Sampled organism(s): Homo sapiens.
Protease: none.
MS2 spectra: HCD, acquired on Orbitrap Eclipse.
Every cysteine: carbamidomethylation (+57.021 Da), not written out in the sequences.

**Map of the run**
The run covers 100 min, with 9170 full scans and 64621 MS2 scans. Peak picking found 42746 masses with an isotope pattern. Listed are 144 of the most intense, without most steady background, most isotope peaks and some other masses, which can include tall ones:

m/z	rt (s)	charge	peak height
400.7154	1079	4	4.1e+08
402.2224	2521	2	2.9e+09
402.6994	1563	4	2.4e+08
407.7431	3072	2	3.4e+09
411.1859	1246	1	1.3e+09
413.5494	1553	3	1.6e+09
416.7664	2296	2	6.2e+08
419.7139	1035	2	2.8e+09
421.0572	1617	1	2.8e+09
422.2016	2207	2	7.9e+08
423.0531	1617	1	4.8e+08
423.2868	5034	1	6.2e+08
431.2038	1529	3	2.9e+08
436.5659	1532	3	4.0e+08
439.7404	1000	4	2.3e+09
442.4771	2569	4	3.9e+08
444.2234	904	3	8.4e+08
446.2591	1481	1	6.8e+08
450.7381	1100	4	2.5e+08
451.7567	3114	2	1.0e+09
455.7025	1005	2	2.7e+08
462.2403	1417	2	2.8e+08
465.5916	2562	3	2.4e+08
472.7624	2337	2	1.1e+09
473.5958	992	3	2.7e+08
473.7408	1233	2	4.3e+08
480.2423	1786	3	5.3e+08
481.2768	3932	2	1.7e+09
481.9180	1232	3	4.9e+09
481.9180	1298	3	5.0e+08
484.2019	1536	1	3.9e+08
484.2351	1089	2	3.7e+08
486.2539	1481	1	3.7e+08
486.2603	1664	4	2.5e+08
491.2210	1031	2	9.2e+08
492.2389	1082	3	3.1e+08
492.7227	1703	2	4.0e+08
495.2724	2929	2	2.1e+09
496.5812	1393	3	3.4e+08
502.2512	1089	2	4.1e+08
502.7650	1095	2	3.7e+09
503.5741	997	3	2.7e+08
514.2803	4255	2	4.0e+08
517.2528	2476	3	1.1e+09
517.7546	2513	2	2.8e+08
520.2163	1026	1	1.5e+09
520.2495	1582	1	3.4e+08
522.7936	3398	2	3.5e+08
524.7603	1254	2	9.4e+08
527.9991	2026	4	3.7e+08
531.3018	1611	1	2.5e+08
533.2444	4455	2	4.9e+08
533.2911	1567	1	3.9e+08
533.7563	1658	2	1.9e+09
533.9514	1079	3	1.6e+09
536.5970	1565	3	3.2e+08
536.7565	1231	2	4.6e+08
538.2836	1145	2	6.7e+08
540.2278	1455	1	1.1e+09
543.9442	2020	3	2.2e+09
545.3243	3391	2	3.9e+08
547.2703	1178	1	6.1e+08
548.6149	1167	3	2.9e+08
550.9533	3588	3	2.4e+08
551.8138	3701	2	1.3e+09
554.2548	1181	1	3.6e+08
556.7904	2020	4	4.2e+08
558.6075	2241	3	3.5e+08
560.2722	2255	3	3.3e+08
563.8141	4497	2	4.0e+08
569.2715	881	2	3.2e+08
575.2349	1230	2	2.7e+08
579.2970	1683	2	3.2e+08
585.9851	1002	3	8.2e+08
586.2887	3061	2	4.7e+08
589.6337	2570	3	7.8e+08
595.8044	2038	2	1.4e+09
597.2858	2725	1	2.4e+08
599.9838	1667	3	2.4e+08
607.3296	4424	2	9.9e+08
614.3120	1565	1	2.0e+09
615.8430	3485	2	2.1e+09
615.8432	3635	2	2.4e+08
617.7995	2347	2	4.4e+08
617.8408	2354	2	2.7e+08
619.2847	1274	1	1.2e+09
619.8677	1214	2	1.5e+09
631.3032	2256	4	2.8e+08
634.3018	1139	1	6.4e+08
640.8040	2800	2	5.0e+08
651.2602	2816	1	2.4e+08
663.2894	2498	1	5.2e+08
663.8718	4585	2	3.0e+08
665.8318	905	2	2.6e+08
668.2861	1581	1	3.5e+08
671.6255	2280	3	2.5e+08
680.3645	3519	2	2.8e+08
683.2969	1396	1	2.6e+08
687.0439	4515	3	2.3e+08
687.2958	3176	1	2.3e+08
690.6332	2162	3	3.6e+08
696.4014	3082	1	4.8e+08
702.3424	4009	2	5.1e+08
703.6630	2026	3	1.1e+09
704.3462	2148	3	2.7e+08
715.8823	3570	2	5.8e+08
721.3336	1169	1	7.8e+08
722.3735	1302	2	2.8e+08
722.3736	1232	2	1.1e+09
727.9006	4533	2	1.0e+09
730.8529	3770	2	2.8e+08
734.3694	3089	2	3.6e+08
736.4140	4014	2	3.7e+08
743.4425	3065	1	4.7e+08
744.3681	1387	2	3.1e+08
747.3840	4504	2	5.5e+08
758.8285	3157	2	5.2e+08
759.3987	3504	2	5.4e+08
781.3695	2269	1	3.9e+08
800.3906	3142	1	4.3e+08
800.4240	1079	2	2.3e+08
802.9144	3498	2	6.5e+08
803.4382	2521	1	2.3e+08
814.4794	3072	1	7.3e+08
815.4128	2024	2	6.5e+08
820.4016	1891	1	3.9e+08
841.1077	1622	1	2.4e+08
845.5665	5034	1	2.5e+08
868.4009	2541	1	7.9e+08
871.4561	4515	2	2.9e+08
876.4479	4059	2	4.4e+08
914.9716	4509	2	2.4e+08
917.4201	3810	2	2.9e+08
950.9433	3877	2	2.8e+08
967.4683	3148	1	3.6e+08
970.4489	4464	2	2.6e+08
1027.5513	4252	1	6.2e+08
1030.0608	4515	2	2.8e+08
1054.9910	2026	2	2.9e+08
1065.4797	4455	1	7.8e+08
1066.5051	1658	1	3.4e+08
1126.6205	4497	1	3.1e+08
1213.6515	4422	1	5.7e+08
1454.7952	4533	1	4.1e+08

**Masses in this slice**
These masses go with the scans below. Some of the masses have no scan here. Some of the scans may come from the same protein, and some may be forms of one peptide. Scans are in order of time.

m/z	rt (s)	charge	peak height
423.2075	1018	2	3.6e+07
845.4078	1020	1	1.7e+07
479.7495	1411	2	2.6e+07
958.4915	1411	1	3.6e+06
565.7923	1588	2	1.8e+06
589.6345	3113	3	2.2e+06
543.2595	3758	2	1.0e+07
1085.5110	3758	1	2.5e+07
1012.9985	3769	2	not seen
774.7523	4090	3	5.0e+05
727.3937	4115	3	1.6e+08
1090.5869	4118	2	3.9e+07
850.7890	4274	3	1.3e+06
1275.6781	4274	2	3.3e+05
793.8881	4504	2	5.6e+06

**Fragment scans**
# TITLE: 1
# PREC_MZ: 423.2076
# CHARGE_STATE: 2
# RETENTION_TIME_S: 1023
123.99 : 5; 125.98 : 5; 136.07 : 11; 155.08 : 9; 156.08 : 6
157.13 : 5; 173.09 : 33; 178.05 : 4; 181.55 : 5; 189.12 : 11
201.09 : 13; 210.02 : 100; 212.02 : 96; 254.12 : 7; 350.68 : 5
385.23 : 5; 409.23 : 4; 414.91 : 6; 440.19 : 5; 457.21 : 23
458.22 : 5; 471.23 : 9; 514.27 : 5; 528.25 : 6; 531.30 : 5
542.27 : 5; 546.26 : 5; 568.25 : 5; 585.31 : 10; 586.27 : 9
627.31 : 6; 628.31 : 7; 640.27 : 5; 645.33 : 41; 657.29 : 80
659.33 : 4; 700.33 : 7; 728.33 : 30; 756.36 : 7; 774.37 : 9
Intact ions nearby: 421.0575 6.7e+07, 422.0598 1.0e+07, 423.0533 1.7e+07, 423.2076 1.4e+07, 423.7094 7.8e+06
Matched peaks:
- a2, 173.09
- y2, 189.12
- b2, 201.09
- int NRAD, 457.21
- b4, 471.23
- b5, 542.27
- b6-NH3, 640.27
- y6, 645.33
- b6, 657.29
- a7, 700.33
- b7, 728.33
- y7-H2O, 756.36
- y7, 774.37
Candidate: AENRADAV [almost certain]
From: Lactotransferrin (LTF, P02788)

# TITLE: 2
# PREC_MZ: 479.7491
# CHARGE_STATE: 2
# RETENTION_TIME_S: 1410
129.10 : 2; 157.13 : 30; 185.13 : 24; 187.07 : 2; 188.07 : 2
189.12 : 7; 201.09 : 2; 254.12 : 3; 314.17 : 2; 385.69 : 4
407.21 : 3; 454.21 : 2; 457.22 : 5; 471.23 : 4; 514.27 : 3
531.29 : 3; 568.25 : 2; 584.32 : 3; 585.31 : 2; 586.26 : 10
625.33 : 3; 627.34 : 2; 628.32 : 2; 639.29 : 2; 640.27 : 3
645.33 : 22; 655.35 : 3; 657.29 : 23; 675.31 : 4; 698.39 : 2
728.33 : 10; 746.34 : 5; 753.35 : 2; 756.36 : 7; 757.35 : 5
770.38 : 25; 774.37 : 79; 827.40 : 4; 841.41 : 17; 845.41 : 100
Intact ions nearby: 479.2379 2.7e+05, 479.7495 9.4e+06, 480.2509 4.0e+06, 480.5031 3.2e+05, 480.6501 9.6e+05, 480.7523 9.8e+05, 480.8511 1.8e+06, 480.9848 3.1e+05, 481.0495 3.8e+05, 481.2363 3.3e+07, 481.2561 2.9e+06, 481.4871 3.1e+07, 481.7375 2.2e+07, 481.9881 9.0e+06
Relative to scan 1, the neutral mass is about 113.08 Da heavier. Recurring here: that scan's y2, y6 and y7. Moved by the same mass: scan 1's b2 to 314.17 (b3 here), b4 to 584.32 (b5 here), b5 to 655.35 (b6 here), b6 to 770.38 (b7 here), b7 to 841.41 (b8 here).
Matched peaks:
- a2, 157.13
- b2, 185.13
- int AD, 187.07
- y2, 189.12
- int AE, 201.09
- b3, 314.17
- b7^2+, 385.69
- precursor-NH3^2+, 471.23
- y5-NH3, 514.27
- y5, 531.29
- b5, 584.32
- y6, 645.33
- b6, 655.35
- b7-NH3, 753.35
- y7-H2O, 756.36
- y7-NH3, 757.35
- b7, 770.38
- y7, 774.37
- y8-H2O, 827.40
- b8, 841.41
- y8, 845.41
Candidate: IAENRADAV [almost certain]
From: Lactotransferrin (LTF, P02788)

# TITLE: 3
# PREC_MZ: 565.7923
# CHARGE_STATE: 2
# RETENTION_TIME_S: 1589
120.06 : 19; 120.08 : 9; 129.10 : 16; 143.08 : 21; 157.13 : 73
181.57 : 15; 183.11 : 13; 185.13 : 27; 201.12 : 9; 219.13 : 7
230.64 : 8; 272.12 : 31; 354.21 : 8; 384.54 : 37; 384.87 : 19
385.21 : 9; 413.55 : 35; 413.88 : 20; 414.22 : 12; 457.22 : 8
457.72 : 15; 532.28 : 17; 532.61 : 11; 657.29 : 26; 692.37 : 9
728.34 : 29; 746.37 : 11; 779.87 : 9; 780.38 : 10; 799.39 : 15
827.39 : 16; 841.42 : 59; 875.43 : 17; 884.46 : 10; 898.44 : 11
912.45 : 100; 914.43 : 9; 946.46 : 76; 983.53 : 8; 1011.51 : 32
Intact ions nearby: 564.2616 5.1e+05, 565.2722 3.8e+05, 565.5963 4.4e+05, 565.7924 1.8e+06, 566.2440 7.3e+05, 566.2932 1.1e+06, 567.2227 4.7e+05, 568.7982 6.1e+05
Matched peaks:
- y1, 120.06
- a2, 157.13
- b2, 185.13
- y2-H2O, 201.12
- y2, 219.13
- b4, 385.21
- int NRAD, 457.22
- y7, 746.37
- b8, 841.42
- y8, 875.43
- b9, 912.45
- y9, 946.46
- a10, 983.53
- b10, 1011.51
Candidate: AIAENRADAVT [almost certain]
From: Lactotransferrin (LTF, P02788)

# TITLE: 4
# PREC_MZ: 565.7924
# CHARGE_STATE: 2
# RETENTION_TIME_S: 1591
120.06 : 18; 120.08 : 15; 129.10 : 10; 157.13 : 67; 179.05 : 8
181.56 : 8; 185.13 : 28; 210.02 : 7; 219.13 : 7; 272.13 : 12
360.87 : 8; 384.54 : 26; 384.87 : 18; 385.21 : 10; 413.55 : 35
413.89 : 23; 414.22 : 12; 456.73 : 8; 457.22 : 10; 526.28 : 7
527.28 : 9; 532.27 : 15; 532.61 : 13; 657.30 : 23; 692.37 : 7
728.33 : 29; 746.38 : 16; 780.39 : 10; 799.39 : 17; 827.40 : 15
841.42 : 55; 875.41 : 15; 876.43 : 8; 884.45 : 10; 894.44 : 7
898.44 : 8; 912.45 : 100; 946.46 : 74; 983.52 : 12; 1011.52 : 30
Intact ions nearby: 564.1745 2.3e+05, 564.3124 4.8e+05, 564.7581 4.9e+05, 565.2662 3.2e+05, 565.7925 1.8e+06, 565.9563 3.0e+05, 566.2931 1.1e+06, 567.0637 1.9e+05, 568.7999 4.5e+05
Same precursor as scan 3 and at about the same time. Recurring here: scan 3's b8, b9, b10, y1, y2, y7, y8 and y9.
Matched peaks:
- y1, 120.06
- a2, 157.13
- b2, 185.13
- y2, 219.13
- b4, 385.21
- b9^2+, 456.73
- y7, 746.38
- b8, 841.42
- y8, 875.41
- b9-H2O, 894.44
- b9, 912.45
- y9, 946.46
- a10, 983.52
- b10, 1011.52
Candidate: AIAENRADAVT [almost certain]
From: Lactotransferrin (LTF, P02788)

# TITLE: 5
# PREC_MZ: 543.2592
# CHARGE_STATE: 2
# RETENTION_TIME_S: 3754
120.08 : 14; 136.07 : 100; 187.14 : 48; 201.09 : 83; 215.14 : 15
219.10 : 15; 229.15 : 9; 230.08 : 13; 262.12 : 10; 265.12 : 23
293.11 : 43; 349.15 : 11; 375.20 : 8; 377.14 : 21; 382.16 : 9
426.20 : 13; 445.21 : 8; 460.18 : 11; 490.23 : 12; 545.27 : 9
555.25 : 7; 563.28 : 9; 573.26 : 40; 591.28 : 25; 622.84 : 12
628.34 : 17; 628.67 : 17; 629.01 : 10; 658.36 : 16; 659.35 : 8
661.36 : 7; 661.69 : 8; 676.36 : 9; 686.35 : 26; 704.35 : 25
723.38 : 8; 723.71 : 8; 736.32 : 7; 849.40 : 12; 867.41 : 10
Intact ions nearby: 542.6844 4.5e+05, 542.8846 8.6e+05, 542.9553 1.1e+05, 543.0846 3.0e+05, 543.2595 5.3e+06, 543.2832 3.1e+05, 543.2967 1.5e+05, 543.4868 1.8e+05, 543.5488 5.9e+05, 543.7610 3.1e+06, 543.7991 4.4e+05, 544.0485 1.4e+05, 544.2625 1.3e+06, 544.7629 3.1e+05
Matched peaks:
- Imm-F, 120.08
- Imm-Y, 136.07
- a2, 187.14
- y2-H2O, 201.09
- b2, 215.14
- y2, 219.10
- int DGG, 230.08
- int GGF, 262.12
- int YE-CO, 265.12
- int YE, 293.11
- int GGFI, 375.20
- int DGGF, 377.14
- y3, 382.16
- b5-H2O, 426.20
- a6, 563.28
- b6-H2O, 573.26
- b6, 591.28
- a7, 676.36
- b7-H2O, 686.35
- b7, 704.35
Candidate: TLDGGFIYEA [highly likely]
From: Lactotransferrin (LTF, P02788)

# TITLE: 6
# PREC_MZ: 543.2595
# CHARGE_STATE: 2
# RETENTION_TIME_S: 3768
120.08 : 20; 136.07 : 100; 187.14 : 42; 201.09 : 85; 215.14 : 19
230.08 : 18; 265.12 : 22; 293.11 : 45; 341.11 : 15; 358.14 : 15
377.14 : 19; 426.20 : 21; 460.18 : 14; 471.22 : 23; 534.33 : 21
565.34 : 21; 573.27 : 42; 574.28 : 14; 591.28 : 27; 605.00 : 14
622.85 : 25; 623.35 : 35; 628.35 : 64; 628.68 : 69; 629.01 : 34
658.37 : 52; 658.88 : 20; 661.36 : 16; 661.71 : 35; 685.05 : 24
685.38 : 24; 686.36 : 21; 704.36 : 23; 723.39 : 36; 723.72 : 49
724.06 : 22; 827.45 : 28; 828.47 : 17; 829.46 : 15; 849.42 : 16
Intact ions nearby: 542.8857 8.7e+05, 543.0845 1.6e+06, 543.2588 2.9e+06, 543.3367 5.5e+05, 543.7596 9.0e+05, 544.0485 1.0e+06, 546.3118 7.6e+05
Same precursor as scan 5 and at about the same time. The peaks in common include scan 5's b2, b6 and b7.
Matched peaks:
- Imm-F, 120.08
- Imm-Y, 136.07
- a2, 187.14
- y2-H2O, 201.09
- b2, 215.14
- int DGG, 230.08
- int DGGF, 377.14
- b5-H2O, 426.20
- b6-H2O, 573.27
- b6, 591.28
- b7-H2O, 686.36
- b7, 704.36
- b8-H2O, 849.42
Candidate: TLDGGFIYEA [more likely than not]
From: Lactotransferrin (LTF, P02788), if the peptide is right

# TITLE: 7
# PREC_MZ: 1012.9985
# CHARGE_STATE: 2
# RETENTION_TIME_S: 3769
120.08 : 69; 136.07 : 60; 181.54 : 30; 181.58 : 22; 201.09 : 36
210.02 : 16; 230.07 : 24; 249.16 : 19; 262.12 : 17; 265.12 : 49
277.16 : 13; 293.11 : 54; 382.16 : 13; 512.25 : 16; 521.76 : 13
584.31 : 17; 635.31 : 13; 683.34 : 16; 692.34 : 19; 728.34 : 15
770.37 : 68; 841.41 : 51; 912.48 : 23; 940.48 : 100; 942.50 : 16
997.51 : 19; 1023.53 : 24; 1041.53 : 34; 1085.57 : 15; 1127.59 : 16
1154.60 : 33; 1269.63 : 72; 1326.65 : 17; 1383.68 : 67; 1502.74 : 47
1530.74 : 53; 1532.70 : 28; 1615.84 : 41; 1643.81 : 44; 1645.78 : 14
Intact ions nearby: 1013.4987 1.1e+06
Relative to scan 5, the neutral mass is about 939.48 Da heavier. Recurring here: that scan's y3. Moved by the same mass: that scan's b2 to 1154.60 (b11 here), b6 to 1530.74 (b15 here), b7 to 1643.81 (b16 here).
Matched peaks:
- Imm-F, 120.08
- Imm-Y, 136.07
- y2-H2O, 201.09
- int DGG, 230.07
- int GGF, 262.12
- int YE-CO, 265.12
- int YE, 293.11
- y3, 382.16
- b5, 584.31
- b12^2+, 635.31
- b14-H2O^2+, 683.34
- b14^2+, 692.34
- b7, 770.37
- b8, 841.41
- a9, 912.48
- b9, 940.48
- b10-H2O, 1023.53
- b10, 1041.53
- b11, 1154.60
- b12, 1269.63
- b13, 1326.65
- b14, 1383.68
- a15, 1502.74
- b15, 1530.74
- a16, 1615.84
- b16, 1643.81
Candidate: IAENRADAVTLDGGFIYEA [almost certain]
From: Lactotransferrin (LTF, P02788)

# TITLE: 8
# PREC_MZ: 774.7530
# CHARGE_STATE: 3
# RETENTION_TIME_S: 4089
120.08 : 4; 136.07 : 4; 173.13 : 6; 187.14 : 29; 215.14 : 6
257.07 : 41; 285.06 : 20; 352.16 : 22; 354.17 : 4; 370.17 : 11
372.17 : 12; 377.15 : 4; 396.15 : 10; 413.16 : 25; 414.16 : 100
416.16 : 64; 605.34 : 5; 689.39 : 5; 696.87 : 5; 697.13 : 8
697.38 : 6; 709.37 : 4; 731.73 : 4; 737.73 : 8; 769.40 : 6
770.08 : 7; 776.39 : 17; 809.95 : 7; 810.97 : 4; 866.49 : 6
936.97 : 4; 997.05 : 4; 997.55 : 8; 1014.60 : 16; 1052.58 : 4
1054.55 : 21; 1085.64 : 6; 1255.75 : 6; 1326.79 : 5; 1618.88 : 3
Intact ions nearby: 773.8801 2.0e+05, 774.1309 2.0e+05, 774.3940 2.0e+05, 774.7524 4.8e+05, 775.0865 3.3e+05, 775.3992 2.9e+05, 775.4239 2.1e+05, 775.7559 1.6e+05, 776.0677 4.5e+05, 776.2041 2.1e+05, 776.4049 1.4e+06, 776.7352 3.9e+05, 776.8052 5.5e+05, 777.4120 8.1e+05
Matched peaks:
- Imm-F, 120.08
- Imm-Y, 136.07
- a2, 187.14
- b2, 215.14
- y15^2+, 809.95
- y16^2+, 866.49
- y19^2+, 997.05
- y19^2+ iso1, 997.55
- y9, 1014.60
- y20^2+, 1054.55
- y10, 1085.64
- y12, 1255.75
- y13, 1326.79
- y15, 1618.88
Candidate: TLDGGFIYEAGLAPYKLRPVAA [highly likely]
From: Lactotransferrin (LTF, P02788)

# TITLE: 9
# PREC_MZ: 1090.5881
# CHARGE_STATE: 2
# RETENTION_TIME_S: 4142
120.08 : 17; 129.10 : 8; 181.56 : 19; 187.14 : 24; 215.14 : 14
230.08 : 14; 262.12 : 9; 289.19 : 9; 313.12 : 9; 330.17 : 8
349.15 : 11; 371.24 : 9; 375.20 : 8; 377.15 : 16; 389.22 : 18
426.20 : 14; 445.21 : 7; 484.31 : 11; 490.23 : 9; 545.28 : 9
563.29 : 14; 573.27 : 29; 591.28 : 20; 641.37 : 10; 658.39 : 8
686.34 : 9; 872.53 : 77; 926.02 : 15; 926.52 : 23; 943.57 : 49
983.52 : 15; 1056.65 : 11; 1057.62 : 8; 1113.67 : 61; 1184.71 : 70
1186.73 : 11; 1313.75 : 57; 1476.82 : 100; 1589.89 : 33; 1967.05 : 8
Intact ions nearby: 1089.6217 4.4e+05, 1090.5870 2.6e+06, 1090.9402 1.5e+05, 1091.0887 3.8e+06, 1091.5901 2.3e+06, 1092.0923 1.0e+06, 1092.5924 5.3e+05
Compared with scan 8, this peptide measures about 142.08 Da lighter. Recurring here: scan 8's b2. Moved by the same mass: that scan's y9 to 872.53 (y7 here), y10 to 943.57 (y8 here), y12 to 1113.67 (y10 here), y13 to 1184.71 (y11 here), y15 to 1476.82 (y13 here).
Matched peaks:
- Imm-F, 120.08
- a2, 187.14
- b2, 215.14
- int DGG, 230.08
- int GGF, 262.12
- b3, 330.17
- y3, 371.24
- int DGGF, 377.15
- int PYK, 389.22
- b5-H2O, 426.20
- b6-H2O, 573.27
- b6, 591.28
- b7-H2O, 686.34
- y7, 872.53
- y17^2+, 926.02
- y17^2+ iso1, 926.52
- y8, 943.57
- b18^2+, 983.52
- y9, 1056.65
- y10, 1113.67
- y11, 1184.71
- y12, 1313.75
- y13, 1476.82
- y14, 1589.89
Candidate: TLDGGFIYEAGLAPYKLRPV [almost certain]
From: Lactotransferrin (LTF, P02788)

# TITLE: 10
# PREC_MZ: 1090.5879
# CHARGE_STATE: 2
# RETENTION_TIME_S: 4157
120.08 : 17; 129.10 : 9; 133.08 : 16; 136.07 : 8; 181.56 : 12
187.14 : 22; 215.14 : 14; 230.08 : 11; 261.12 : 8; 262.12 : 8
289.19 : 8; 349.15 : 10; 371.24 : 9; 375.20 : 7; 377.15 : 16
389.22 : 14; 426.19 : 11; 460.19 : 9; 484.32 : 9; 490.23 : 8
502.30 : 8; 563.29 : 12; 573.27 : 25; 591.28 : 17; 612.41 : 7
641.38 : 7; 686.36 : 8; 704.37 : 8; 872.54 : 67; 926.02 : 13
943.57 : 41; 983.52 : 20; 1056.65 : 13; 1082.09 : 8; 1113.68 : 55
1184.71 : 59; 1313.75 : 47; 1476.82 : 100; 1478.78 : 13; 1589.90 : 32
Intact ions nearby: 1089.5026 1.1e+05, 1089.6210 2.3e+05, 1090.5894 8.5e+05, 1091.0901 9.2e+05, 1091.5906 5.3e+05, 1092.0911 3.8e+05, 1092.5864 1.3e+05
Same precursor as scan 9 and at about the same time. Shared peaks include scan 9's y8, y9, y10, y11, y12, y13, y14 and y17^2+.
Matched peaks:
- Imm-F, 120.08
- Imm-Y, 136.07
- a2, 187.14
- b2, 215.14
- int DGG, 230.08
- int PY, 261.12
- int GGF, 262.12
- y3, 371.24
- int DGGF, 377.15
- int PYK, 389.22
- b5-H2O, 426.19
- y4, 484.32
- int PYKL, 502.30
- b6-H2O, 573.27
- b6, 591.28
- y5, 612.41
- b7-H2O, 686.36
- b7, 704.37
- y7, 872.54
- y17^2+, 926.02
- y8, 943.57
- b18^2+, 983.52
- y9, 1056.65
- precursor-NH3^2+, 1082.09
- y10, 1113.68
- y11, 1184.71
- y12, 1313.75
- y13, 1476.82
- y14, 1589.90
Candidate: TLDGGFIYEAGLAPYKLRPV [almost certain]
From: Lactotransferrin (LTF, P02788)

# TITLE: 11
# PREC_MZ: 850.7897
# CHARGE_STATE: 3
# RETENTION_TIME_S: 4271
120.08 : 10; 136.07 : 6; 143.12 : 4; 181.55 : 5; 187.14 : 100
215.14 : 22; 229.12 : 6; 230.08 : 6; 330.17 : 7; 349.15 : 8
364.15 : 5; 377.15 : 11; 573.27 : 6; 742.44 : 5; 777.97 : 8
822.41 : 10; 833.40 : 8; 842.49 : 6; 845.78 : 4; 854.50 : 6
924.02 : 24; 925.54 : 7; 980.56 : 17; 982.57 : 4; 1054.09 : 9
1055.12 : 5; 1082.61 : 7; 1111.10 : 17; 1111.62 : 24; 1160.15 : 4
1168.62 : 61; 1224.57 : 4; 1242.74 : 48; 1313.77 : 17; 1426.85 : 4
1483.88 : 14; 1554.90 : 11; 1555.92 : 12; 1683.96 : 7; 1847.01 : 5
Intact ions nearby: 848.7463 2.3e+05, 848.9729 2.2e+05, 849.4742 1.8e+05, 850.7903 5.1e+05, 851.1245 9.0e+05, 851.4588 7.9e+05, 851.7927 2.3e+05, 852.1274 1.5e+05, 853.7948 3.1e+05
Compared with scan 8, this peptide measures about 228.11 Da heavier. Shared peaks include scan 8's b2. Shifted by that mass: scan 8's y9 to 1242.74 (y11 here), y10 to 1313.77 (y12 here), y12 to 1483.88 (y14 here), y13 to 1554.90 (y15 here), y15 to 1847.01 (y17 here).
Matched peaks:
- Imm-F, 120.08
- Imm-Y, 136.07
- a2, 187.14
- b2, 215.14
- y2-H2O, 229.12
- int DGG, 230.08
- b3, 330.17
- int YEA, 364.15
- int DGGF, 377.15
- b6-H2O, 573.27
- y14^2+, 742.44
- y15^2+, 777.97
- y16^2+, 842.49
- y8, 854.50
- y17^2+, 924.02
- y18^2+, 980.56
- y19^2+, 1054.09
- y20^2+, 1082.61
- y21^2+, 1111.10
- y22^2+, 1168.62
- y11, 1242.74
- y12, 1313.77
- y13, 1426.85
- y14, 1483.88
- y15, 1554.90
- y16, 1683.96
- y17, 1847.01
Candidate: TLDGGFIYEAGLAPYKLRPVAAEV [almost certain]
From: Lactotransferrin (LTF, P02788)

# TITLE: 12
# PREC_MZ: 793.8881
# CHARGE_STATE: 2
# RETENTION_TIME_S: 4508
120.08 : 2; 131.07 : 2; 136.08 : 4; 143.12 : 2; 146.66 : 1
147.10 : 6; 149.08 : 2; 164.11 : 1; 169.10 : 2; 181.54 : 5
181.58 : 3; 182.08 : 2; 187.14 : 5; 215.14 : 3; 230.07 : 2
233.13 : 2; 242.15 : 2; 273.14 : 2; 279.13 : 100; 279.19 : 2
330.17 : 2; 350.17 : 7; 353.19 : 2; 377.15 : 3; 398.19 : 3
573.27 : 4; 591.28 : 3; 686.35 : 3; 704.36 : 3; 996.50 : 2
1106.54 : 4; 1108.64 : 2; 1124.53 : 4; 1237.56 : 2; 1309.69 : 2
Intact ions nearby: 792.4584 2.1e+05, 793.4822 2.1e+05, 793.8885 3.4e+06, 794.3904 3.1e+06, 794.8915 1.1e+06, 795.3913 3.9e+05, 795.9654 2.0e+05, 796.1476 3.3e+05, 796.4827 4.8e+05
Relative to scan 5, this peptide measures about 501.26 Da heavier. Shared peaks include that scan's b2, b6 and b7.
Matched peaks:
- Imm-F, 120.08
- Imm-Y, 136.08
- int AP, 169.10
- y1, 182.08
- a2, 187.14
- b2, 215.14
- int DGG, 230.07
- int AGL, 242.15
- y2, 279.13
- b3, 330.17
- y3, 350.17
- int DGGF, 377.15
- b6-H2O, 573.27
- b6, 591.28
- b7-H2O, 686.35
- b7, 704.36
- y9, 996.50
- b11, 1124.53
Candidate: TLDGGFIYEAGLAPY [almost certain]
From: Lactotransferrin (LTF, P02788)

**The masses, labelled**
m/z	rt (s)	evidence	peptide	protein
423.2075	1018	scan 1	AENRADAV	LTF
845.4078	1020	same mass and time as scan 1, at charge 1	AENRADAV	LTF
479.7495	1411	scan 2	IAENRADAV	LTF
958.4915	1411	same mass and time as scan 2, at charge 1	IAENRADAV	LTF
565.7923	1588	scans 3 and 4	AIAENRADAVT	LTF
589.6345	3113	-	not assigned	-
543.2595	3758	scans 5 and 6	TLDGGFIYEA	LTF
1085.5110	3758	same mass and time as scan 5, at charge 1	TLDGGFIYEA	LTF
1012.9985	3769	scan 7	IAENRADAVTLDGGFIYEA	LTF
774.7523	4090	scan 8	TLDGGFIYEAGLAPYKLRPVAA	LTF
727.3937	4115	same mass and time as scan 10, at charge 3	TLDGGFIYEAGLAPYKLRPV	LTF
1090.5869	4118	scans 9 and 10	TLDGGFIYEAGLAPYKLRPV	LTF
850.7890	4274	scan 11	TLDGGFIYEAGLAPYKLRPVAAEV	LTF
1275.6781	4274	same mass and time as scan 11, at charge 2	TLDGGFIYEAGLAPYKLRPVAAEV	LTF
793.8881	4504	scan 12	TLDGGFIYEAGLAPY	LTF

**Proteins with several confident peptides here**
- Scans 1, 2, 3, 4, 5, 7, 8, 9, 10, 11 and 12: 9 peptides of Lactotransferrin (LTF, P02788). These scans cover residues 67-100 of its 710 residues. Scan 6 may belong here too.